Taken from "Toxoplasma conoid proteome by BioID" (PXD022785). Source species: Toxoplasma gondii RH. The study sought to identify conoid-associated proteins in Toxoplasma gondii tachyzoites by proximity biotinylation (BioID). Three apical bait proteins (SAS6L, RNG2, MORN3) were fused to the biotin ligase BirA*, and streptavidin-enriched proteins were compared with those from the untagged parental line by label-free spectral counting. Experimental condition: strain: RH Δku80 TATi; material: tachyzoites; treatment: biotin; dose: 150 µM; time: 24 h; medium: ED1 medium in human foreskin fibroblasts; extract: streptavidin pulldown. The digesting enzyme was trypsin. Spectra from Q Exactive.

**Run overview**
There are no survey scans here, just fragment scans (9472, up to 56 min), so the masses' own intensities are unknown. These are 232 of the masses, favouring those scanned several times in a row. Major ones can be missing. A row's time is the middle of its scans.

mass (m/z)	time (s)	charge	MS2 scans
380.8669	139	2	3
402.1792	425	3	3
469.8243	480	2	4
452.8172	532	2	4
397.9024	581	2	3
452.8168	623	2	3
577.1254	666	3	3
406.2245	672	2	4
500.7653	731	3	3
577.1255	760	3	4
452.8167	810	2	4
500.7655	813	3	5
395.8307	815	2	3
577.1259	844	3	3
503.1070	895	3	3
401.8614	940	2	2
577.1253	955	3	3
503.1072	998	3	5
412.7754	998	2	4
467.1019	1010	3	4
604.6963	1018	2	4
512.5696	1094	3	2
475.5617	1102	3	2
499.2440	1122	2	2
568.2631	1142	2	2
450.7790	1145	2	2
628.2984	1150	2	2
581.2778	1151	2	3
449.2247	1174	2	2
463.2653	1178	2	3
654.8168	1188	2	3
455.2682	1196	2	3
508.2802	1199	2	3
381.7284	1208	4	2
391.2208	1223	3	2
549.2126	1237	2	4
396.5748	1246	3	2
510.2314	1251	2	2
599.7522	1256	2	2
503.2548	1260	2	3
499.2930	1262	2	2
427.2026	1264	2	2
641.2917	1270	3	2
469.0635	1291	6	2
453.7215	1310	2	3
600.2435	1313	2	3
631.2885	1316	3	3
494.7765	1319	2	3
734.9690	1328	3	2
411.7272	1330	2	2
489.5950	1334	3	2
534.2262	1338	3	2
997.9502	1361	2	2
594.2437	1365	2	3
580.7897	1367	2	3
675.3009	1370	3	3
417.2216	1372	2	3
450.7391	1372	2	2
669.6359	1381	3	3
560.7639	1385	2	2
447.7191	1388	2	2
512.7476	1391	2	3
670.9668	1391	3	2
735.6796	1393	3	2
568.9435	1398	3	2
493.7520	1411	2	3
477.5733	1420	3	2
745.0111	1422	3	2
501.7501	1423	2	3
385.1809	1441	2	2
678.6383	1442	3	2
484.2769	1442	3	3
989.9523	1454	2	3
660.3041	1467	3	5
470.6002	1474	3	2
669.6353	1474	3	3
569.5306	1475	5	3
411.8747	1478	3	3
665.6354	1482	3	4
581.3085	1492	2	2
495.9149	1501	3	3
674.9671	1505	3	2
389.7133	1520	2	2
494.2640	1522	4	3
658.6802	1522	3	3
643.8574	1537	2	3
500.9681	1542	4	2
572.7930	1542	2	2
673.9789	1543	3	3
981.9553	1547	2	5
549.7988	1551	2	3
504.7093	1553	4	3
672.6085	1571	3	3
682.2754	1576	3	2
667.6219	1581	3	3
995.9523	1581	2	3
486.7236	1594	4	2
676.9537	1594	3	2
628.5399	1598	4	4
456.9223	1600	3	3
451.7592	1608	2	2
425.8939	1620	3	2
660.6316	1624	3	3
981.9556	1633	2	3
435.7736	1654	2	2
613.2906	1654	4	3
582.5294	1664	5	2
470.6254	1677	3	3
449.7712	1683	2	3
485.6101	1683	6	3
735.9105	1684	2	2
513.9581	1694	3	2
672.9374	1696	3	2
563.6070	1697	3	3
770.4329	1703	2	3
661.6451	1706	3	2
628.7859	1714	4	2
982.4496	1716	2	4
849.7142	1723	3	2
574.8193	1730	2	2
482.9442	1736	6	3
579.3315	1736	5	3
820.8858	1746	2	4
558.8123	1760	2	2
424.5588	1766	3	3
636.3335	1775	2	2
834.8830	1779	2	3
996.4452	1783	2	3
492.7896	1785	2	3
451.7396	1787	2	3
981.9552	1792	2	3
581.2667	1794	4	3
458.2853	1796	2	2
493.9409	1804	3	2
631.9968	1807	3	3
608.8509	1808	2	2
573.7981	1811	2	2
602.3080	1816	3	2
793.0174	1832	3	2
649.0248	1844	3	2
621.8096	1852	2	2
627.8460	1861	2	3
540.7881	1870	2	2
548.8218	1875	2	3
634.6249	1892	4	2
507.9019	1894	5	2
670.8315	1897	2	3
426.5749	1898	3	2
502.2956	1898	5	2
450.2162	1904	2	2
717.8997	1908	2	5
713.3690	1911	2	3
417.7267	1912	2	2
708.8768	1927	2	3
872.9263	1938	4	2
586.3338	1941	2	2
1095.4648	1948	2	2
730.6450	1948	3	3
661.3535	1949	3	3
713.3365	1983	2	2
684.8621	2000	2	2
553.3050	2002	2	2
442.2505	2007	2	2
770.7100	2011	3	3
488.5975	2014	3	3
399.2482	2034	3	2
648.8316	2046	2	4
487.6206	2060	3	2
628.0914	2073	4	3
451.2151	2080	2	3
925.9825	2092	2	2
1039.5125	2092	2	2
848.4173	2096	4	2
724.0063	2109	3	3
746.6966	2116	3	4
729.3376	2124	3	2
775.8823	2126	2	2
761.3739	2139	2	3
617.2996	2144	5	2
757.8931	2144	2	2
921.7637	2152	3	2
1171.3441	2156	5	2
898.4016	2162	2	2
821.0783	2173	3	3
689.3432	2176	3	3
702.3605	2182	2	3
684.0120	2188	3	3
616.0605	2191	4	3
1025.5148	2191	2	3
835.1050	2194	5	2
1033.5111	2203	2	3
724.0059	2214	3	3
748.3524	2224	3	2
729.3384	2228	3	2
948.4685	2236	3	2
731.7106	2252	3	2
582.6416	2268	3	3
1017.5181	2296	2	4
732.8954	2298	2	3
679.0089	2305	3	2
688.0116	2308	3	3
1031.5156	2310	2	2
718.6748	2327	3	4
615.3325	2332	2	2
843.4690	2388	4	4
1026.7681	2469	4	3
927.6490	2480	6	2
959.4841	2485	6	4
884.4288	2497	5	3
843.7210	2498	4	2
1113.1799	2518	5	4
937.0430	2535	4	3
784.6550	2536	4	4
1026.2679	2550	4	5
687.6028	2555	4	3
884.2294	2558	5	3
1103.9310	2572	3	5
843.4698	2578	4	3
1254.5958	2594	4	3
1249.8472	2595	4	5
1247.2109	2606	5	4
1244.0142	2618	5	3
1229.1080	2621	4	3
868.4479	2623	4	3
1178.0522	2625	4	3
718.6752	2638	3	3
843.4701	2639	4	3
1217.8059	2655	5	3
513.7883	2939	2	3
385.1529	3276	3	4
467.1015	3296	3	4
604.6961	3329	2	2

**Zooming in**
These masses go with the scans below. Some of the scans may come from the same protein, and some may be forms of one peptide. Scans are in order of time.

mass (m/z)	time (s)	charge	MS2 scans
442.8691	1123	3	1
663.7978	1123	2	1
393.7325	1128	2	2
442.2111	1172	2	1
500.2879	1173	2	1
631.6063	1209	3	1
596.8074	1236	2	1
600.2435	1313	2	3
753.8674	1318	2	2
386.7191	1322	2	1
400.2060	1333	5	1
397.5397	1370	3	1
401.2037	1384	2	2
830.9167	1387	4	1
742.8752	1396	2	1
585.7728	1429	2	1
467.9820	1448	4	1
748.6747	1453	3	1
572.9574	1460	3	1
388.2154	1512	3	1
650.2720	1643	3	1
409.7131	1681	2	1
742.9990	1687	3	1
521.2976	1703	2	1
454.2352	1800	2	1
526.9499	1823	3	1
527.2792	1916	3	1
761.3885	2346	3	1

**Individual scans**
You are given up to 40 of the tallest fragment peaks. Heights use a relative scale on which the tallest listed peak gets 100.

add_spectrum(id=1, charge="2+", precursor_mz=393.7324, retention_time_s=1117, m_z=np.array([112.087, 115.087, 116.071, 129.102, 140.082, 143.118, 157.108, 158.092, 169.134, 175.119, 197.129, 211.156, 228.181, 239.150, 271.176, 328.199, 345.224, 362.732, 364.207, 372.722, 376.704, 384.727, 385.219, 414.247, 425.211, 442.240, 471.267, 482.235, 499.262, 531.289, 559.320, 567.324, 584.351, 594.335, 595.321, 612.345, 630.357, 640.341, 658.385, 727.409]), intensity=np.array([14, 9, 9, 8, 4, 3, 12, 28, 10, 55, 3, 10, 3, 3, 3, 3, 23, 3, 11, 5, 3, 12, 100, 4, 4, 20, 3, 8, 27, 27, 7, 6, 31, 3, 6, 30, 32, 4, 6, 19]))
Assigned peaks: 175.119 -> y1, 345.224 -> y3, 531.289 -> y5, 630.357 -> y6, 442.240 -> b4, 499.262 -> b5, 612.345 -> b6, 157.108 -> y1-H2O, 158.092 -> y1-NH3, 271.176 -> y2-NH3, 328.199 -> y3-NH3, 239.150 -> b2-NH3, 425.211 -> b4-NH3, 482.235 -> b5-NH3, 594.335 -> b6-H2O, 595.321 -> b6-NH3, 228.181 -> a2, 414.247 -> a4, 471.267 -> a5, 584.351 -> a6, 384.727 -> precursor-H2O 2+, 385.219 -> precursor-NH3 2+, 112.087 -> R-NH3 immonium
Sequence: RVGEGLR (very high)
Source protein: Rhoptry protein ROP1 (TGRH88_049170, A0A7J6JXY5)

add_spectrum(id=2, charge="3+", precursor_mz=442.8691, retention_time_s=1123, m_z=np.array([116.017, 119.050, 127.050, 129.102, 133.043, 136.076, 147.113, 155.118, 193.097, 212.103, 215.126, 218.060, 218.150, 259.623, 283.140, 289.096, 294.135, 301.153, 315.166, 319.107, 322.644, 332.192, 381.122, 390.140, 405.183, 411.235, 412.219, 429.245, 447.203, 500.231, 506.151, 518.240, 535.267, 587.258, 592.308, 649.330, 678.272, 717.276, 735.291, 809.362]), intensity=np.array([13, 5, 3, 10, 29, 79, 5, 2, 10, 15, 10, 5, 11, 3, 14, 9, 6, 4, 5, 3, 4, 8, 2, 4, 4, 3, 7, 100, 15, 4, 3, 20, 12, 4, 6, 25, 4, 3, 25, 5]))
Assigned peaks: 147.113 -> y1, 218.150 -> y2, 332.192 -> y3, 429.245 -> y4, 215.126 -> y4 2+, 592.308 -> y5, 649.330 -> y6, 809.362 -> y7, 405.183 -> y7 2+, 447.203 -> b4, 518.240 -> b5, 259.623 -> b5 2+, 678.272 -> b6, 735.291 -> b7, 129.102 -> y1-H2O, 315.166 -> y3-NH3, 411.235 -> y4-H2O, 412.219 -> y4-NH3, 500.231 -> b5-H2O, 717.276 -> b7-H2O, 212.103 -> int PN, 218.060 -> int C[+57.0215]G, 283.140 -> int PNA, 289.096 -> int C[+57.0215]GA, 319.107 -> int TC[+57.0215]G, 381.122 -> int C[+57.0215]GY, 133.043 -> C(cam) immonium, 136.076 -> Y immonium
Sequence: KTC[+57.0215]GAC[+57.0215]GYPNAK (very high)
Source protein: Ribosomal protein L37 (BN1205_092280, B9PNJ9)

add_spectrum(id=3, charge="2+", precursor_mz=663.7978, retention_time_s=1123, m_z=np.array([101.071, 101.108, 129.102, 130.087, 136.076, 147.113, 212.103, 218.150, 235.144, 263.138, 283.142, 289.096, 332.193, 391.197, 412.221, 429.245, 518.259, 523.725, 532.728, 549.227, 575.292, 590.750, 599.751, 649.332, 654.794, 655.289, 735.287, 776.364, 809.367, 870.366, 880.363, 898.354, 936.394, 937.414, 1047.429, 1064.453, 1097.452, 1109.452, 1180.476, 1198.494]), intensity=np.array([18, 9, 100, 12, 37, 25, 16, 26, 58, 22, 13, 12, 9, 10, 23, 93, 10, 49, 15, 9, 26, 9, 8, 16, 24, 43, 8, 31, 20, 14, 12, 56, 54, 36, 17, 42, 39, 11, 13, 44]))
The same neutral mass as scan 2, in a different charge state and at about the same time. The peaks in common include scan 2's b7, y1, y2, y3, y4, y6 and y7.
Assigned peaks: 147.113 -> y1, 218.150 -> y2, 332.193 -> y3, 429.245 -> y4, 649.332 -> y6, 809.367 -> y7, 937.414 -> y9, 1097.452 -> y10, 549.227 -> y10 2+, 1198.494 -> y11, 599.751 -> y11 2+, 735.287 -> b7, 898.354 -> b8, 1109.452 -> b10, 1180.476 -> b11, 590.750 -> b11 2+, 129.102 -> y1-H2O, 130.087 -> y1-NH3, 412.221 -> y4-NH3, 101.108 -> a1, 654.794 -> precursor-H2O 2+, 655.289 -> precursor-NH3 2+, 212.103 -> int PN, 283.142 -> int PNA, 289.096 -> int C[+57.0215]GA, 136.076 -> Y immonium
Sequence: KTC[+57.0215]GAC[+57.0215]GYPNAK (very high)
Source protein: Ribosomal protein L37 (BN1205_092280, B9PNJ9)

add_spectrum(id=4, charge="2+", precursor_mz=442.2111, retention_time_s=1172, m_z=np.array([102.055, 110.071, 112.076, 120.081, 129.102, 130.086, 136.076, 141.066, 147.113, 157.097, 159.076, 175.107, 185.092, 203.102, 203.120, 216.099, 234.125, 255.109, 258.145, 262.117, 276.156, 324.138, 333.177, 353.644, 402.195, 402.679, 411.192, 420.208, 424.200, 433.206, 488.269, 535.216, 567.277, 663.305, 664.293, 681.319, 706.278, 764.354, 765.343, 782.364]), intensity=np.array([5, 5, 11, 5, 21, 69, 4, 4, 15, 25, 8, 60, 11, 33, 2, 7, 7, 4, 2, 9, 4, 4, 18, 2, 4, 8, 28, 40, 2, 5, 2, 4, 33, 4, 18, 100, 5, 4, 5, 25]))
Assigned peaks: 147.113 -> y1, 276.156 -> y2, 333.177 -> y3, 420.208 -> y4, 567.277 -> y5, 681.319 -> y6, 782.364 -> y7, 203.102 -> b2, 129.102 -> y1-H2O, 130.086 -> y1-NH3, 258.145 -> y2-H2O, 402.195 -> y4-H2O, 663.305 -> y6-H2O, 664.293 -> y6-NH3, 764.354 -> y7-H2O, 765.343 -> y7-NH3, 185.092 -> b2-H2O, 175.107 -> a2, 433.206 -> precursor-H2O 2+, 216.099 -> int TN, 234.125 -> int NF-CO, 262.117 -> int NF, 102.055 -> E immonium, 120.081 -> F immonium
Sequence: TTNFSGEK (very high)
Source protein: PDI family protein (BN1205_066780, B9PMI4)

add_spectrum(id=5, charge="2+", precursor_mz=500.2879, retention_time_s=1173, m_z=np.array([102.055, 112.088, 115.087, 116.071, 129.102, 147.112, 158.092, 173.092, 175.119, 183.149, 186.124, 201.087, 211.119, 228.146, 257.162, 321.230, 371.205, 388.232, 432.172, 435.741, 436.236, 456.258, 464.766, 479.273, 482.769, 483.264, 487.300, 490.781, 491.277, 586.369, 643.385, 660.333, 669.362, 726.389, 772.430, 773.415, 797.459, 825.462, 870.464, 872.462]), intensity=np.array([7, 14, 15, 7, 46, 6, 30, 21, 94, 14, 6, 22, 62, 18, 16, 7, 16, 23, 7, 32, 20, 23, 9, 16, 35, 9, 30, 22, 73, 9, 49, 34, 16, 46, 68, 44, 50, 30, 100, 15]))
Assigned peaks: 175.119 -> y1, 388.232 -> y4, 487.300 -> y5, 586.369 -> y6, 643.385 -> y7, 772.430 -> y8, 464.766 -> y9 2+, 228.146 -> b2, 669.362 -> b7, 726.389 -> b8, 825.462 -> b9, 158.092 -> y1-NH3, 257.162 -> y2-NH3, 371.205 -> y4-NH3, 456.258 -> y9-NH3 2+, 211.119 -> b2-NH3, 797.459 -> a9, 491.277 -> precursor-H2O 2+, 102.055 -> E immonium, 112.088 -> R-NH3 immonium
Sequence: AREGVVGGVR (very high)
Source protein: Rhoptry protein ROP1 (TGRH88_049170, A0A7J6JXY5)

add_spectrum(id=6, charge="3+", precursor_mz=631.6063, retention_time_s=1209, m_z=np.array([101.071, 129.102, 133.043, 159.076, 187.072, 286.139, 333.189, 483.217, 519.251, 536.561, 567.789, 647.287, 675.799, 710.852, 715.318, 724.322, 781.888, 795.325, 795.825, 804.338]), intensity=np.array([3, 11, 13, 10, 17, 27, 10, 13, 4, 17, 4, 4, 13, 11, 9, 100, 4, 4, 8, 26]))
Assigned peaks: 333.189 -> y3, 519.251 -> y5, 647.287 -> y13 2+, 675.799 -> y14 2+, 724.322 -> y15 2+, 804.338 -> y16 2+, 536.561 -> y16 3+, 187.072 -> b2, 286.139 -> b3, 715.318 -> y15-H2O 2+, 795.325 -> y16-H2O 2+, 795.825 -> y16-NH3 2+, 159.076 -> a2, 133.043 -> C(cam) immonium
Sequence: DAVC[+57.0215]PGTSSSSTSHADASR (high)
Source protein: Transportin-3 (BN1205_081450, V4ZEH7)

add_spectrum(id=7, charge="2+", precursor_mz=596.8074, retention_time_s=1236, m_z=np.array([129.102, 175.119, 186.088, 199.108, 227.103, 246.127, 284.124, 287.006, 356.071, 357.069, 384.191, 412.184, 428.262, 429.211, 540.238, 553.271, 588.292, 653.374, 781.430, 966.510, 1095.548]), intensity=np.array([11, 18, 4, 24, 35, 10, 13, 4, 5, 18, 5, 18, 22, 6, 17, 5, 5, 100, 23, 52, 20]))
Assigned peaks: 175.119 -> y1, 428.262 -> y4, 653.374 -> y6, 781.430 -> y7, 966.510 -> y9, 1095.548 -> y10, 227.103 -> b2, 284.124 -> b3, 412.184 -> b4, 540.238 -> b5, 199.108 -> a2, 384.191 -> a4, 588.292 -> precursor-NH3 2+, 186.088 -> int GQ
Sequence: PEGQQPQGPVR (very high)
Source protein: Rhoptry protein ROP1 (TGRH88_049170, A0A7J6JXY5)

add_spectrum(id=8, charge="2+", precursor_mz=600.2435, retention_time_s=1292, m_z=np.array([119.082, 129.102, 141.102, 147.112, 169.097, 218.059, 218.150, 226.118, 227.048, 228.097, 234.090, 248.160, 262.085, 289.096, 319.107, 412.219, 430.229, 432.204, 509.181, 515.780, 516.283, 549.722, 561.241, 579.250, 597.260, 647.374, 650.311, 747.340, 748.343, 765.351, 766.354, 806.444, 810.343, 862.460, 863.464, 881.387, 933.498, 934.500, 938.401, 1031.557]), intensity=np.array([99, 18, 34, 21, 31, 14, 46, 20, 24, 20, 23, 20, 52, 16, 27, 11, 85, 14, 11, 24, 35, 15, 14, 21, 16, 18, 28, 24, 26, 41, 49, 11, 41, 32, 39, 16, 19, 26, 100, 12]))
Assigned peaks: 147.112 -> y1, 218.150 -> y2, 430.229 -> y4, 650.311 -> y6, 810.343 -> y7, 881.387 -> y8, 938.401 -> y9, 549.722 -> y10 2+, 262.085 -> b2, 319.107 -> b3, 129.102 -> y1-H2O, 412.219 -> y4-H2O, 234.090 -> a2, 289.096 -> int C[+57.0215]GA
Sequence: TC[+57.0215]GAC[+57.0215]GYPN[+0.9840]AK (very high)
Source protein: Ribosomal protein L37 (BN1205_092280, B9PNJ9)

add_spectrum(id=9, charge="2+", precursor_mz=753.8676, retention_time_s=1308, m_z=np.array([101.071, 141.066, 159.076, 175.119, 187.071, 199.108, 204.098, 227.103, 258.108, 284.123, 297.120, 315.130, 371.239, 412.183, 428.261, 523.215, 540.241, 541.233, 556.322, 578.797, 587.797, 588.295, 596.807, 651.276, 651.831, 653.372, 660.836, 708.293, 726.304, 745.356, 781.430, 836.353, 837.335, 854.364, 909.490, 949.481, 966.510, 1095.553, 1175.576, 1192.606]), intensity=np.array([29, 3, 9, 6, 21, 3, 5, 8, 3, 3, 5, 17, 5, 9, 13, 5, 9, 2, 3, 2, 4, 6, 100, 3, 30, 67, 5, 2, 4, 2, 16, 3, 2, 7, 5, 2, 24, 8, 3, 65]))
Relative to scan 7, this peptide measures about 314.12 Da heavier. Shared peaks include scan 7's y1, y4, y6, y7, y9 and y10. Moved by the same mass: that scan's b4 to 726.304 (b7 here), b5 to 854.364 (b8 here).
Assigned peaks: 175.119 -> y1, 371.239 -> y3, 428.261 -> y4, 556.322 -> y5, 653.372 -> y6, 781.430 -> y7, 909.490 -> y8, 966.510 -> y9, 1095.553 -> y10, 1192.606 -> y11, 596.807 -> y11 2+, 660.836 -> y12 2+, 187.071 -> b2, 315.130 -> b3, 412.183 -> b4, 726.304 -> b7, 854.364 -> b8, 949.481 -> y9-NH3, 1175.576 -> y11-NH3, 587.797 -> y11-H2O 2+, 588.295 -> y11-NH3 2+, 651.831 -> y12-H2O 2+, 297.120 -> b3-H2O, 523.215 -> b5-H2O, 708.293 -> b7-H2O, 836.353 -> b8-H2O, 837.335 -> b8-NH3, 159.076 -> a2, 745.356 -> precursor-NH3 2+, 199.108 -> int PE-CO, 227.103 -> int PE, 258.108 -> int EQ, 284.123 -> int PEG, 540.241 -> int PEGQQ, 101.071 -> Q immonium
Sequence: GEQPEGQQPQGPVR (very high)
Source protein: Rhoptry protein ROP1 (TGRH88_049170, A0A7J6JXY5)

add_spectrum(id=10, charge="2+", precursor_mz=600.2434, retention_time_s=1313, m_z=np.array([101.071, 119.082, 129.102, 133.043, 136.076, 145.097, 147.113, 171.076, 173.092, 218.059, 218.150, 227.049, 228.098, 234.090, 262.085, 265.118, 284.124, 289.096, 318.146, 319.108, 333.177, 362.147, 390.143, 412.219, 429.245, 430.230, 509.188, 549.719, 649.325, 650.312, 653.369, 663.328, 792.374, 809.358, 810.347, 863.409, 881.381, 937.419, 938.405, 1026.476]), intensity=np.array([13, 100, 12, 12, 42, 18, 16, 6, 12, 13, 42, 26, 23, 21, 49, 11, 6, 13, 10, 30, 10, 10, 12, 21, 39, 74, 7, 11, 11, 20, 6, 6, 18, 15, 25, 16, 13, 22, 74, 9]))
The same precursor as scan 8 and at about the same time. Shared peaks include scan 8's y1, y2, y4, y6, y7, y8, y9 and y10 2+.
Assigned peaks: 147.113 -> y1, 218.150 -> y2, 333.177 -> y3, 430.230 -> y4, 650.312 -> y6, 810.347 -> y7, 881.381 -> y8, 938.405 -> y9, 549.719 -> y10 2+, 262.085 -> b2, 319.108 -> b3, 390.143 -> b4, 129.102 -> y1-H2O, 412.219 -> y4-H2O, 234.090 -> a2, 362.147 -> a4, 218.059 -> int C[+57.0215]G, 284.124 -> int PN[+0.9840]A, 289.096 -> int C[+57.0215]GA, 318.146 -> int GYP, 133.043 -> C(cam) immonium, 136.076 -> Y immonium
Sequence: TC[+57.0215]GAC[+57.0215]GYPN[+0.9840]AK (very high)
Source protein: Ribosomal protein L37 (BN1205_092280, B9PNJ9)

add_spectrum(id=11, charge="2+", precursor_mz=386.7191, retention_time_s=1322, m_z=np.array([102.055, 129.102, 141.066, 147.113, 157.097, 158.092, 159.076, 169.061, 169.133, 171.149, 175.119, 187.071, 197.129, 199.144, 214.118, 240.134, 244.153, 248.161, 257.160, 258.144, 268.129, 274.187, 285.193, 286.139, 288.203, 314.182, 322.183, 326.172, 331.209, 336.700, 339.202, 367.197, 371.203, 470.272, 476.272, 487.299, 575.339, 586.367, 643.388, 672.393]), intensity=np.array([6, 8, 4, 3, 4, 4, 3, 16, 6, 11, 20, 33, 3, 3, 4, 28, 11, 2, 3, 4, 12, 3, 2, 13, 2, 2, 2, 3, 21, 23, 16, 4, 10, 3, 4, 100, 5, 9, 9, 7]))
Against scan 5, the neutral mass is about 227.14 Da lighter. Recurring here: scan 5's y1, y5, y6 and y7.
Assigned peaks: 175.119 -> y1, 274.187 -> y2, 331.209 -> y3, 487.299 -> y5, 244.153 -> y5 2+, 586.367 -> y6, 643.388 -> y7, 187.071 -> b2, 286.139 -> b3, 158.092 -> y1-NH3, 257.160 -> y2-NH3, 314.182 -> y3-NH3, 371.203 -> y4-NH3, 470.272 -> y5-NH3, 169.061 -> b2-H2O, 268.129 -> b3-H2O, 367.197 -> b4-H2O, 102.055 -> a1, 159.076 -> a2, 258.144 -> a3, 129.102 -> int GV-CO, 157.097 -> int GV, 171.149 -> int VV-CO, 199.144 -> int VV, 214.118 -> int VGG
Sequence: EGVVGGVR (very high)
Source protein: Rhoptry protein ROP1 (TGRH88_049170, A0A7J6JXY5)

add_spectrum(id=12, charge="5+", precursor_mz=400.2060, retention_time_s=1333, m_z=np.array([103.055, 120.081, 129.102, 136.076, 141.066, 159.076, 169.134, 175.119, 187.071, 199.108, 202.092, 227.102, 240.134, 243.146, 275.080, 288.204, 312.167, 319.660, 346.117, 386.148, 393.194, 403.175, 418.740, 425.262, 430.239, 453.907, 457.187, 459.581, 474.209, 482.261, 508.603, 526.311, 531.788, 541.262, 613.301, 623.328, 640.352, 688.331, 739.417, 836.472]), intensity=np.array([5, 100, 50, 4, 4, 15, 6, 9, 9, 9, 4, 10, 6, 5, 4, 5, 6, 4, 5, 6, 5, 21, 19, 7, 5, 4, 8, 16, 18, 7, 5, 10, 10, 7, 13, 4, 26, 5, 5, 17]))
Assigned peaks: 175.119 -> y1, 288.204 -> y2, 425.262 -> y3, 526.311 -> y4, 640.352 -> y5, 739.417 -> y6, 836.472 -> y7, 418.740 -> y7 2+, 531.788 -> y9 2+, 459.581 -> y12 3+, 508.603 -> y13 3+, 243.146 -> b2, 403.175 -> b3, 202.092 -> b3 2+, 474.209 -> b4, 623.328 -> y5-NH3, 312.167 -> y5-NH3 2+, 386.148 -> b3-NH3, 457.187 -> b4-NH3, 159.076 -> int GE-CO, 187.071 -> int GE, 199.108 -> int PE-CO, 227.102 -> int PE, 275.080 -> int NC[+57.0215], 346.117 -> int NC[+57.0215]A, 120.081 -> F immonium
Sequence: KNC[+57.0215]AFGEKPEPVNTHLR (very high)
Source protein: 40S ribosomal protein S15, putative (BN1205_034990, B9PSN8)

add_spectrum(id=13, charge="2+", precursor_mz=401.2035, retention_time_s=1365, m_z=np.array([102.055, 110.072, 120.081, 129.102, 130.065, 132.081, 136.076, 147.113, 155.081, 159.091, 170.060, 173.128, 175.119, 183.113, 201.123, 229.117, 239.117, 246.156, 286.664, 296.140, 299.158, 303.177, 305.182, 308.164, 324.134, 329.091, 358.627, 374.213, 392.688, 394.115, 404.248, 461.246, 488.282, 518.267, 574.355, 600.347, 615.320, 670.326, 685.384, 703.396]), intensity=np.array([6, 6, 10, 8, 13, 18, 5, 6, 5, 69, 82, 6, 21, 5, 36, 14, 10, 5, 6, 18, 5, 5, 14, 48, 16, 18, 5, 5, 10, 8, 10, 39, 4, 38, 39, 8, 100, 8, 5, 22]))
Assigned peaks: 175.119 -> y1, 303.177 -> y2, 374.213 -> y3, 461.246 -> y4, 518.267 -> y5, 615.320 -> y6, 308.164 -> y6 2+, 299.158 -> y6-H2O 2+, 392.688 -> precursor-NH3 2+, 155.081 -> int PG, 159.091 -> W immonium
Sequence: WPGSAQR (very high)
Source protein: PDI family protein (BN1205_066780, B9PMI4)

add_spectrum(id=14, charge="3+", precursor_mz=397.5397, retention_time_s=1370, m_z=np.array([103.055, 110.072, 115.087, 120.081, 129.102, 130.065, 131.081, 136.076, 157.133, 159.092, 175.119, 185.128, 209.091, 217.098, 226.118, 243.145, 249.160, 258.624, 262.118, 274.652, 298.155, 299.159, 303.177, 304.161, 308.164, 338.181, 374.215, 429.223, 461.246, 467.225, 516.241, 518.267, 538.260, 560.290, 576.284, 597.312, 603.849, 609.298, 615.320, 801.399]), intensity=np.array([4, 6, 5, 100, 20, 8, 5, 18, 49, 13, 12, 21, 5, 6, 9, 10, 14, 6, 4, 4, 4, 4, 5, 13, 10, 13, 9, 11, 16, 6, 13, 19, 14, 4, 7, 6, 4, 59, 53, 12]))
Against scan 13, the neutral mass is about 389.20 Da heavier. Shared peaks include that scan's y1, y2, y3, y4, y5, y6 and y6 2+.
Assigned peaks: 175.119 -> y1, 303.177 -> y2, 374.215 -> y3, 461.246 -> y4, 518.267 -> y5, 615.320 -> y6, 308.164 -> y6 2+, 801.399 -> y7, 262.118 -> b2, 597.312 -> y6-H2O, 299.159 -> y6-H2O 2+, 243.145 -> int NK, 429.223 -> int NKW, 120.081 -> F immonium, 159.092 -> W immonium
Sequence: FNKWPGSAQR (very high)
Source protein: PDI family protein (BN1205_066780, B9PMI4)

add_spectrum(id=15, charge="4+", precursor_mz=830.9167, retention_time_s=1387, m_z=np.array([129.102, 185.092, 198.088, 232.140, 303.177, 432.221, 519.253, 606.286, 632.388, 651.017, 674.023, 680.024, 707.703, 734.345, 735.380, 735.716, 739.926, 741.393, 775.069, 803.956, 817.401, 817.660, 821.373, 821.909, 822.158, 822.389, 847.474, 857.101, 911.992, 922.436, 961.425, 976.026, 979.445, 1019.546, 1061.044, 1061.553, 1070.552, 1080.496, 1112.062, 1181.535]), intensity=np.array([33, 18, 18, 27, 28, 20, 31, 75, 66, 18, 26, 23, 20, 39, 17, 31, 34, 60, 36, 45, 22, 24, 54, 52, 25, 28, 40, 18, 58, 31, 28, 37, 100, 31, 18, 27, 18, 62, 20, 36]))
Assigned peaks: none
Sequence: not identified

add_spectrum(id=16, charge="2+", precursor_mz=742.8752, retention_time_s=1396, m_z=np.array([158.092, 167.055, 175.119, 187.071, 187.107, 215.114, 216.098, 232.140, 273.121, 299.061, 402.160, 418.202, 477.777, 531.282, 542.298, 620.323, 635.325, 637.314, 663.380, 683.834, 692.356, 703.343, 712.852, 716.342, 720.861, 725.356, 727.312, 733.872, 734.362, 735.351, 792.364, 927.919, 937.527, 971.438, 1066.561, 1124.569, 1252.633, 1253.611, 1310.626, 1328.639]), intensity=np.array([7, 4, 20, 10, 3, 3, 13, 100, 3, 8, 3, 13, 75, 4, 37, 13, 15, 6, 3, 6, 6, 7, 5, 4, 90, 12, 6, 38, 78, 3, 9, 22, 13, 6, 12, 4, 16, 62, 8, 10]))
Assigned peaks: 175.119 -> y1, 232.140 -> y2, 418.202 -> y4, 531.282 -> y5, 477.777 -> y9 2+, 542.298 -> y10 2+, 635.325 -> y12 2+, 692.356 -> y13 2+, 216.098 -> b2, 273.121 -> b3, 402.160 -> b4, 1124.569 -> b11, 1253.611 -> b12, 1310.626 -> b13, 158.092 -> y1-NH3, 215.114 -> y2-NH3, 937.527 -> y9-NH3, 1066.561 -> y10-NH3, 1252.633 -> y12-NH3, 683.834 -> y13-NH3 2+, 727.312 -> b7-NH3, 733.872 -> precursor-H2O 2+, 734.362 -> precursor-NH3 2+, 187.071 -> int GE
Sequence: TNGEEGRPLLGEGR (very high)
Source protein: Rhoptry protein ROP1 (TGRH88_049170, A0A7J6JXY5)

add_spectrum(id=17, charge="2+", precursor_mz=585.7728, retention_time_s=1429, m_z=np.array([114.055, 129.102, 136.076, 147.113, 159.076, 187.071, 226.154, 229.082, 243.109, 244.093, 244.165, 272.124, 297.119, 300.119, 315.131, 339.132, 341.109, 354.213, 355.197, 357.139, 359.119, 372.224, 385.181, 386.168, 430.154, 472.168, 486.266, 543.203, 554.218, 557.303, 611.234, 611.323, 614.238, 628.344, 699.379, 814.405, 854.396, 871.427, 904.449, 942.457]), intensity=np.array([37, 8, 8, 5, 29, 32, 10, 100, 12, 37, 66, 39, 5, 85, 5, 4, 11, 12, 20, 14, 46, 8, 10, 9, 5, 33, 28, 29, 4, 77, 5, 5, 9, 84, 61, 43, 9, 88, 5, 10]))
Assigned peaks: 147.113 -> y1, 244.165 -> y2, 372.224 -> y3, 486.266 -> y4, 557.303 -> y5, 628.344 -> y6, 699.379 -> y7, 814.405 -> y8, 871.427 -> y9, 942.457 -> y10, 114.055 -> b1, 229.082 -> b2, 300.119 -> b3, 357.139 -> b4, 472.168 -> b5, 543.203 -> b6, 614.238 -> b7, 129.102 -> y1-H2O, 226.154 -> y2-H2O, 354.213 -> y3-H2O, 355.197 -> y3-NH3, 854.396 -> y9-NH3, 339.132 -> b4-H2O, 272.124 -> a3, 159.076 -> int DA-CO, 187.071 -> int DA, 243.109 -> int NQ, 244.093 -> int DAG, 315.131 -> int AGDA, 359.119 -> int DAGD, 385.181 -> int AANQ
Sequence: [+42.0106]-ADAGDAAANQPK (very high)
Source protein: 40S ribosomal protein S15, putative (BN1205_034990, B9PSN8)

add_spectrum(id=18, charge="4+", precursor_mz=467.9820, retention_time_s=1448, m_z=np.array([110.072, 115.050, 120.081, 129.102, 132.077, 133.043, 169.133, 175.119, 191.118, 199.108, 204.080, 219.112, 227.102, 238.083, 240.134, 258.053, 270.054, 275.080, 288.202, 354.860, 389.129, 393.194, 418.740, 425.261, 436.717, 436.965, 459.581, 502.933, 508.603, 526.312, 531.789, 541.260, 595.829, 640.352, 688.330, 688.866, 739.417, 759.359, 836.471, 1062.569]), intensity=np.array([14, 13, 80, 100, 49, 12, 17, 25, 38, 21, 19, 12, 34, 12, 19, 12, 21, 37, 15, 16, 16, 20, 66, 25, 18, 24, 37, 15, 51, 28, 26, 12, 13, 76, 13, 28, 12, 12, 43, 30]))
Against scan 12, the neutral mass is about 128.09 Da lighter. Shared peaks include that scan's y4, y5, y6, y7, y7 2+, y9 2+, y12 3+ and y13 3+. Shifted by that mass: scan 12's b3 to 275.080 (b2 here).
Assigned peaks: 175.119 -> y1, 288.202 -> y2, 425.261 -> y3, 526.312 -> y4, 640.352 -> y5, 739.417 -> y6, 836.471 -> y7, 418.740 -> y7 2+, 1062.569 -> y9, 531.789 -> y9 2+, 354.860 -> y9 3+, 595.829 -> y10 2+, 688.866 -> y12 2+, 459.581 -> y12 3+, 508.603 -> y13 3+, 275.080 -> b2, 258.053 -> b2-NH3, 191.118 -> int AF-CO, 199.108 -> int PE-CO, 219.112 -> int AF, 227.102 -> int PE, 110.072 -> H immonium, 120.081 -> F immonium, 133.043 -> C(cam) immonium
Sequence: NC[+57.0215]AFGEKPEPVNTHLR (very high)
Source protein: 40S ribosomal protein S15, putative (BN1205_034990, B9PSN8)

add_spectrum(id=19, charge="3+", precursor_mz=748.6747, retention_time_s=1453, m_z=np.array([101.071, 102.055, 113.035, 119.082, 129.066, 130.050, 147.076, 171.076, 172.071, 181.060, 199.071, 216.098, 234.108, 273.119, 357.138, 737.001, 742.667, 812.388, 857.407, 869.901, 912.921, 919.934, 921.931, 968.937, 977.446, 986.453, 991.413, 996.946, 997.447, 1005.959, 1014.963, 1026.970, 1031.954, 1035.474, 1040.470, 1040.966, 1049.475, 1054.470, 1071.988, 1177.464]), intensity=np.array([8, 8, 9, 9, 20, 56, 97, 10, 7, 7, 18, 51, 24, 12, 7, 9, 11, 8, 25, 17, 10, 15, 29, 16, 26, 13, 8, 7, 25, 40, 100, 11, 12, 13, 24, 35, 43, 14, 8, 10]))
Compared with scan 16, this peptide measures about 759.27 Da heavier. Recurring here: that scan's b2 and b3. Moved by the same mass, divided by the ion's charge: scan 16's y2 to 991.413 (y9 here), y4 to 1177.464 (y11 here), y9 2+ to 857.407 (y16 2+ here), y10 2+ to 921.931 (y17 2+ here), y12 2+ to 1014.963 (y19 2+ here).
Assigned peaks: 147.076 -> y1, 234.108 -> y2, 991.413 -> y9, 1177.464 -> y11, 857.407 -> y16 2+, 921.931 -> y17 2+, 986.453 -> y18 2+, 1014.963 -> y19 2+, 1071.988 -> y20 2+, 216.098 -> b2, 273.119 -> b3, 919.934 -> b17 2+, 977.446 -> b18 2+, 1005.959 -> b19 2+, 1049.475 -> b20 2+, 129.066 -> y1-H2O, 130.050 -> y1-NH3, 912.921 -> y17-H2O 2+, 199.071 -> b2-NH3, 968.937 -> b18-NH3 2+, 996.946 -> b19-H2O 2+, 997.447 -> b19-NH3 2+, 1040.470 -> b20-H2O 2+, 1040.966 -> b20-NH3 2+, 742.667 -> precursor-H2O 3+, 172.071 -> int NG, 101.071 -> Q immonium, 102.055 -> E immonium
Sequence: TNGEEGRPLLGEGREQDDGSQ (very high)
Source protein: Rhoptry protein ROP1 (TGRH88_049170, A0A7J6JXY5)

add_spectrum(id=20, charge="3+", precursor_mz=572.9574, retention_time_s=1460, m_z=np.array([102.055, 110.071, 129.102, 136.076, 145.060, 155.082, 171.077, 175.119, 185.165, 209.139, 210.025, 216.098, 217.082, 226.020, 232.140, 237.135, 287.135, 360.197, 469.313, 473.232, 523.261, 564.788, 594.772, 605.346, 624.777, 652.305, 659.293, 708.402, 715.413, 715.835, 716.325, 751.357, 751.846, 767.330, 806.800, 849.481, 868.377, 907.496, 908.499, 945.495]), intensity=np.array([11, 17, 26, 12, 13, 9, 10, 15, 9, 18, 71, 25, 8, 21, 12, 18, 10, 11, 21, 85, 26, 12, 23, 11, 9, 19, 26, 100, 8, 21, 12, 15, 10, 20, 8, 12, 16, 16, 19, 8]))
Assigned peaks: 175.119 -> y1, 232.140 -> y2, 360.197 -> y3, 523.261 -> y4, 652.305 -> y5, 767.330 -> y6, 868.377 -> y7, 624.777 -> y11 2+, 469.313 -> b5, 849.481 -> b9, 102.055 -> E immonium, 136.076 -> Y immonium
Sequence: KVLAGPPGETDEYQGR (very high)
Source protein: orotate phosphoribosyltransferase (BN1205_074590, B9PKU3)

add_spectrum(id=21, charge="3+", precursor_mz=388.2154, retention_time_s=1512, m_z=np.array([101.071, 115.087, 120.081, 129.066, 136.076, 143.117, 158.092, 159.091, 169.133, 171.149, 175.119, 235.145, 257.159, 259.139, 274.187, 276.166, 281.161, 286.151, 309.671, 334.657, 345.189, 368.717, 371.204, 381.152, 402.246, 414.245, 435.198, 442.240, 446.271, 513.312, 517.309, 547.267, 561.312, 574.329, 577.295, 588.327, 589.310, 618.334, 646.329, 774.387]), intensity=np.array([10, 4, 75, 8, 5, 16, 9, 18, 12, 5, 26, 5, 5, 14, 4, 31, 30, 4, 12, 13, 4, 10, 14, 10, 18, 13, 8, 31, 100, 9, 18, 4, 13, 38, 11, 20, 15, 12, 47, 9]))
Assigned peaks: 175.119 -> y1, 276.166 -> y2, 446.271 -> y4, 517.309 -> y5, 574.329 -> y6, 371.204 -> b3, 442.240 -> b4, 589.310 -> b5, 646.329 -> b6, 774.387 -> b8, 158.092 -> y1-NH3, 259.139 -> y2-NH3, 120.081 -> b2-NH3 2+, 286.151 -> b5-H2O 2+, 414.245 -> a4, 561.312 -> a5, 618.334 -> a6, 101.071 -> int GA-CO, 129.066 -> int GA
Sequence: VRDAFGAGLTR (very high)
Source protein: Rhoptry protein ROP1 (TGRH88_049170, A0A7J6JXY5)

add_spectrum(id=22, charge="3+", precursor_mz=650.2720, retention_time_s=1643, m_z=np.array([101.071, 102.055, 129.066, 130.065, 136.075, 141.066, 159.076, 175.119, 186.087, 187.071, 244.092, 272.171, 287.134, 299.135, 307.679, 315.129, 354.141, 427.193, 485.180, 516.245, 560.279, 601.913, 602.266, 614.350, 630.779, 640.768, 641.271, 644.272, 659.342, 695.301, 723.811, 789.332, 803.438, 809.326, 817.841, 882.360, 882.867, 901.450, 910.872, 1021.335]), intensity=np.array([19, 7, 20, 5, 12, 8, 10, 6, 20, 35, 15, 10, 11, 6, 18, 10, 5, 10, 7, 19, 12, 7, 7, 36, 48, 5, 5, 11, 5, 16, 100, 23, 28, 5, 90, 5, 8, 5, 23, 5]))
Assigned peaks: 175.119 -> y1, 272.171 -> y2, 614.350 -> y4, 307.679 -> y4 2+, 516.245 -> y8 2+, 602.266 -> y10 2+, 630.779 -> y11 2+, 695.301 -> y12 2+, 723.811 -> y13 2+, 789.332 -> y14 2+, 817.841 -> y15 2+, 882.360 -> y16 2+, 910.872 -> y17 2+, 129.066 -> b2, 186.087 -> b3, 315.129 -> b4, 809.326 -> y15-NH3 2+, 354.141 -> b5-H2O, 485.180 -> b6-H2O, 101.071 -> a2, 287.134 -> a4, 644.272 -> precursor-H2O 3+, 159.076 -> int GE-CO, 187.071 -> int GE, 244.092 -> int GEG, 102.055 -> E immonium, 882.867 -> y16 2+ iso1
Sequence: GAGEGMGEGGDMNGDWRPR (very high)
Source protein: Ribosomal protein RPS10 (BN1205_055450, B9PX63)

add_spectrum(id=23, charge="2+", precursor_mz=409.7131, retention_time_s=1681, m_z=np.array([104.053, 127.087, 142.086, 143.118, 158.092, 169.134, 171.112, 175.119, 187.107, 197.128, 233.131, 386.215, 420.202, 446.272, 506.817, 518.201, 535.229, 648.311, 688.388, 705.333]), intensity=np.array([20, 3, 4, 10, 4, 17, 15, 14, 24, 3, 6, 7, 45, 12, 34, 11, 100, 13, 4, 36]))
Assigned peaks: 175.119 -> y1, 535.229 -> y4, 648.311 -> y5, 705.333 -> y6, 171.112 -> b2, 158.092 -> y1-NH3, 518.201 -> y4-NH3, 143.118 -> a2
Sequence: LGLAC[+57.0215]ER (very high)
Source protein: Uncharacterized protein (BN1205_046325, A0A0F7V121)

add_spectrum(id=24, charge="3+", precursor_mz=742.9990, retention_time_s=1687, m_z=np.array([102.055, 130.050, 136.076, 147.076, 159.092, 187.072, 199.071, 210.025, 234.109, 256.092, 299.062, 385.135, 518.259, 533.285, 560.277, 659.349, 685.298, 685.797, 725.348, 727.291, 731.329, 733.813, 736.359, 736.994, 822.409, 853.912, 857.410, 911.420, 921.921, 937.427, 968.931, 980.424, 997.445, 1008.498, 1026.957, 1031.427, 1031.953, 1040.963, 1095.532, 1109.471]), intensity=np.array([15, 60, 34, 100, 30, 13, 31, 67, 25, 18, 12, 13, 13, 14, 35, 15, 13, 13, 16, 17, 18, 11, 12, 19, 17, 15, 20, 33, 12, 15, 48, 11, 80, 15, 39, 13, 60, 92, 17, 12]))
Against scan 19, the neutral mass is about 17.03 Da lighter. Shared peaks include that scan's y1, y2, y16 2+ and y17 2+. Shifted by that mass, divided by the ion's charge: that scan's b2 to 199.071, b3 to 256.092, b17 2+ to 911.420, b18 2+ to 968.931, b19 2+ to 997.445.
Assigned peaks: 147.076 -> y1, 234.109 -> y2, 857.410 -> y16 2+, 921.921 -> y17 2+, 199.071 -> b2, 256.092 -> b3, 385.135 -> b4, 727.291 -> b7, 937.427 -> b9, 725.348 -> b14 2+, 853.912 -> b16 2+, 911.420 -> b17 2+, 968.931 -> b18 2+, 997.445 -> b19 2+, 1040.963 -> b20 2+, 130.050 -> y1-NH3, 1031.953 -> b20-H2O 2+, 736.994 -> precursor-H2O 3+, 187.072 -> int GE, 102.055 -> E immonium
Sequence: TN[-17.0265]GEEGRPLLGEGREQDDGSQ (moderate)
Source protein: Rhoptry protein ROP1 (TGRH88_049170, A0A7J6JXY5), if the peptide is right

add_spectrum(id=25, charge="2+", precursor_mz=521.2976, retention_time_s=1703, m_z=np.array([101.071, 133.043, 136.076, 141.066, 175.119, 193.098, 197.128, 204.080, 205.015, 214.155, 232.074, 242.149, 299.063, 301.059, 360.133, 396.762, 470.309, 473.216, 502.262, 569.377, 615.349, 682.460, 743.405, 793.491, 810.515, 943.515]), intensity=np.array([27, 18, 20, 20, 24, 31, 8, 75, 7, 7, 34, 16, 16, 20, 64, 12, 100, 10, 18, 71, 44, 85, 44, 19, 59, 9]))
Assigned peaks: 175.119 -> y1, 470.309 -> y4, 569.377 -> y5, 682.460 -> y6, 810.515 -> y7, 232.074 -> b2, 360.133 -> b3, 473.216 -> b4, 793.491 -> y7-NH3, 133.043 -> a1, 204.080 -> a2, 197.128 -> int VP, 214.155 -> int QI-CO, 242.149 -> int QI, 101.071 -> Q immonium
Sequence: C[+57.0215]AQIVPVVR (very high)
Source protein: PDI family protein (BN1205_066780, B9PMI4)

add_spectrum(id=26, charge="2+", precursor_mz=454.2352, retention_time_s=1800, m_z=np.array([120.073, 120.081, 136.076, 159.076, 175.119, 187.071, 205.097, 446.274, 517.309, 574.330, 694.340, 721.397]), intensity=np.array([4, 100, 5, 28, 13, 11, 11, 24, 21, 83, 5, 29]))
Compared with scan 21, this peptide measures about 255.17 Da lighter. Shared peaks include scan 21's y1, y4, y5 and y6. Moved by the same mass: scan 21's b4 to 187.071 (b2 here).
Assigned peaks: 175.119 -> y1, 446.274 -> y4, 517.309 -> y5, 574.330 -> y6, 721.397 -> y7, 187.071 -> b2, 159.076 -> a2, 205.097 -> int FG, 120.081 -> F immonium
Sequence: DAFGAGLTR (very high)
Source protein: Rhoptry protein ROP1 (TGRH88_049170, A0A7J6JXY5)

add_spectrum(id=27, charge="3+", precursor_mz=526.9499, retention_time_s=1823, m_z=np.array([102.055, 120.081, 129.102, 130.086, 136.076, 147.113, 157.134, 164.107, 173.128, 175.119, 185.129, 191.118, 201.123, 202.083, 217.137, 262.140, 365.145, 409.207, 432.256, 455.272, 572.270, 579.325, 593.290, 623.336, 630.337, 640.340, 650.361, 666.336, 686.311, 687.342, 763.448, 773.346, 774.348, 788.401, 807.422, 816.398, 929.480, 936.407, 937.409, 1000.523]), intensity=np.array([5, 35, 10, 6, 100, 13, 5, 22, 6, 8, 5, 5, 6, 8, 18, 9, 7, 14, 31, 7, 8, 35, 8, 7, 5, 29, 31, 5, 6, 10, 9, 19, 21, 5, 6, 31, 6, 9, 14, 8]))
Assigned peaks: 175.119 -> y1, 432.256 -> y4, 579.325 -> y5, 650.361 -> y6, 763.448 -> y7, 630.337 -> b5, 816.398 -> b7, 929.480 -> b8, 1000.523 -> b9, 788.401 -> a7, 157.134 -> int LA-CO, 173.128 -> int TV-CO, 185.129 -> int LA, 201.123 -> int TV, 102.055 -> E immonium, 120.081 -> F immonium, 136.076 -> Y immonium
Sequence: YRVPNGELAFGTVR (high)
Source protein: PDI family protein (BN1205_066780, B9PMI4)
Likely co-fragmented peptide: RAPSDIYSNYFDK (3+), giving 147.113 -> y1, 262.140 -> y2, 409.207 -> y3, 572.270 -> y4, 640.340 -> b6, 686.311 -> y5, 773.346 -> y6, 936.407 -> y7

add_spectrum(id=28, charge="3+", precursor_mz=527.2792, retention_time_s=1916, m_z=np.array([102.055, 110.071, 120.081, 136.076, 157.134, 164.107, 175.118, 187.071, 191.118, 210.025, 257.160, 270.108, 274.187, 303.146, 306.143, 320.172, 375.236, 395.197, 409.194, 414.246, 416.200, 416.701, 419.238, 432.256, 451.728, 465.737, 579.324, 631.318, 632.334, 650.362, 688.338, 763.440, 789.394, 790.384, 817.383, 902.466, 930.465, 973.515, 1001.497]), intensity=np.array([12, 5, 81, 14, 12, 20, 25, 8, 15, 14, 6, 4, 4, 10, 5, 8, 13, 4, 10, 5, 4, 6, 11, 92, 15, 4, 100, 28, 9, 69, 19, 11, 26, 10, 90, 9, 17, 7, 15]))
Against scan 27, the neutral mass is about 0.99 Da heavier. The peaks in common include that scan's y1, y4, y5, y6 and y7. Moved by the same mass: that scan's b5 to 631.318, b7 to 817.383, b8 to 930.465, b9 to 1001.497.
Assigned peaks: 175.118 -> y1, 274.187 -> y2, 375.236 -> y3, 432.256 -> y4, 579.324 -> y5, 650.362 -> y6, 763.440 -> y7, 320.172 -> b2, 419.238 -> b3, 631.318 -> b5, 688.338 -> b6, 817.383 -> b7, 409.194 -> b7 2+, 930.465 -> b8, 465.737 -> b8 2+, 1001.497 -> b9, 257.160 -> y2-NH3, 414.246 -> y4-H2O, 303.146 -> b2-NH3, 902.466 -> a8, 187.071 -> int GE, 270.108 -> int PN[+0.9840]G, 306.143 -> int FGT, 102.055 -> E immonium, 120.081 -> F immonium, 136.076 -> Y immonium
Sequence: YRVPN[+0.9840]GELAFGTVR (very high)
Source protein: PDI family protein (BN1205_066780, B9PMI4)

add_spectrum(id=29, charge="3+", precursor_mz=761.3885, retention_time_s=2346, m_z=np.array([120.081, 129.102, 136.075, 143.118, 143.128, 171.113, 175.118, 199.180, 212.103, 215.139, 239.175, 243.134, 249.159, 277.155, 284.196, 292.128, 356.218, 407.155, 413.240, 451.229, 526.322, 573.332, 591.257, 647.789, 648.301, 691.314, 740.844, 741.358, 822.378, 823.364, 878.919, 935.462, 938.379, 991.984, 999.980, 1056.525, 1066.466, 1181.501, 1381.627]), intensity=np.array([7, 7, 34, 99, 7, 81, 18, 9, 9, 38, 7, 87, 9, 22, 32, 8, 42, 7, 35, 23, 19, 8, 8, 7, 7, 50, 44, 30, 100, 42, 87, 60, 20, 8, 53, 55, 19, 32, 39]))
Assigned peaks: 175.118 -> y1, 451.229 -> y3, 823.364 -> y6, 938.379 -> y7, 1066.466 -> y8, 1181.501 -> y9, 591.257 -> y9 2+, 1381.627 -> y11, 691.314 -> y11 2+, 740.844 -> y12 2+, 822.378 -> y13 2+, 878.919 -> y14 2+, 935.462 -> y15 2+, 999.980 -> y16 2+, 1056.525 -> y17 2+, 171.113 -> b2, 284.196 -> b3, 413.240 -> b4, 526.322 -> b5, 143.118 -> a2, 215.139 -> int IE-CO, 243.134 -> int IE, 249.159 -> int IY-CO, 277.155 -> int IY, 356.218 -> int IEI, 120.081 -> F immonium, 136.075 -> Y immonium
Sequence: AVIEIIYVSLDKDEQDFER (very high)
Source protein: PDI family protein (BN1205_066780, B9PMI4)

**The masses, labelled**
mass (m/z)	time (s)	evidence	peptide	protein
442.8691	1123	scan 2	KTC[+57.0215]GAC[+57.0215]GYPNAK	Ribosomal protein L37 (B9PNJ9)
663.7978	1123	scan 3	KTC[+57.0215]GAC[+57.0215]GYPNAK	Ribosomal protein L37 (B9PNJ9)
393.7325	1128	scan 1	RVGEGLR	Rhoptry protein ROP1 (A0A7J6JXY5)
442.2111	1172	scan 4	TTNFSGEK	PDI family protein (B9PMI4)
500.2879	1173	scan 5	AREGVVGGVR	Rhoptry protein ROP1 (A0A7J6JXY5)
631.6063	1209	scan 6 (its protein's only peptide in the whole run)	DAVC[+57.0215]PGTSSSSTSHADASR	Transportin-3 (V4ZEH7) (rests on one peptide)
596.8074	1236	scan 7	PEGQQPQGPVR	Rhoptry protein ROP1 (A0A7J6JXY5)
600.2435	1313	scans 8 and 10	TC[+57.0215]GAC[+57.0215]GYPN[+0.9840]AK	Ribosomal protein L37 (B9PNJ9)
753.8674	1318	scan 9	GEQPEGQQPQGPVR	Rhoptry protein ROP1 (A0A7J6JXY5)
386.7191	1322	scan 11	EGVVGGVR	Rhoptry protein ROP1 (A0A7J6JXY5)
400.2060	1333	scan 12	KNC[+57.0215]AFGEKPEPVNTHLR	40S ribosomal protein S15, putative (B9PSN8)
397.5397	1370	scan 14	FNKWPGSAQR	PDI family protein (B9PMI4)
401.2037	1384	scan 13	WPGSAQR	PDI family protein (B9PMI4)
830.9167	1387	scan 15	unlabelled	-
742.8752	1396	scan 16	TNGEEGRPLLGEGR	Rhoptry protein ROP1 (A0A7J6JXY5)
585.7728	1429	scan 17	[+42.0106]-ADAGDAAANQPK	40S ribosomal protein S15, putative (B9PSN8)
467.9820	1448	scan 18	NC[+57.0215]AFGEKPEPVNTHLR	40S ribosomal protein S15, putative (B9PSN8)
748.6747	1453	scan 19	TNGEEGRPLLGEGREQDDGSQ	Rhoptry protein ROP1 (A0A7J6JXY5)
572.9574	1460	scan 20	KVLAGPPGETDEYQGR	orotate phosphoribosyltransferase (B9PKU3)
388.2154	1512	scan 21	VRDAFGAGLTR	Rhoptry protein ROP1 (A0A7J6JXY5)
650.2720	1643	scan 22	GAGEGMGEGGDMNGDWRPR	Ribosomal protein RPS10 (B9PX63)
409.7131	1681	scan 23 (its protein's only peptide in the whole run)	LGLAC[+57.0215]ER	Uncharacterized protein (A0A0F7V121) (rests on one peptide)
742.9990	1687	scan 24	TN[-17.0265]GEEGRPLLGEGREQDDGSQ (uncertain)	Rhoptry protein ROP1 (A0A7J6JXY5), if the peptide is right
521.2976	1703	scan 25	C[+57.0215]AQIVPVVR	PDI family protein (B9PMI4)
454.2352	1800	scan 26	DAFGAGLTR	Rhoptry protein ROP1 (A0A7J6JXY5)
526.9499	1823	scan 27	YRVPNGELAFGTVR	PDI family protein (B9PMI4)
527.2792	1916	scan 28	YRVPN[+0.9840]GELAFGTVR	PDI family protein (B9PMI4)
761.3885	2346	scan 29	AVIEIIYVSLDKDEQDFER	PDI family protein (B9PMI4)

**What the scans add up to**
- Scans 1, 5, 7, 9, 11, 16, 19, 21 and 26: 9 peptides of Rhoptry protein ROP1 (TGRH88_049170, A0A7J6JXY5). These scans cover residues 265-278, 325-334, 346-352, 387-397 and 404-424 of its 424 residues. Scan 24 may belong here too.
- Scans 2, 3, 8 and 10: 2 peptides of Ribosomal protein L37 (BN1205_092280, B9PNJ9). These scans cover residues 35-46 of its 98 residues.
- Scans 4, 13, 14, 25, 27, 28 and 29: 6 peptides of PDI family protein (BN1205_066780, B9PMI4). These scans cover residues 46-54, 59-85, 109-122 and 161-170 of its 189 residues.
- Scans 12, 17 and 18: 3 peptides of 40S ribosomal protein S15, putative (BN1205_034990, B9PSN8). These scans cover residues 2-13 and 70-86 of its 150 residues.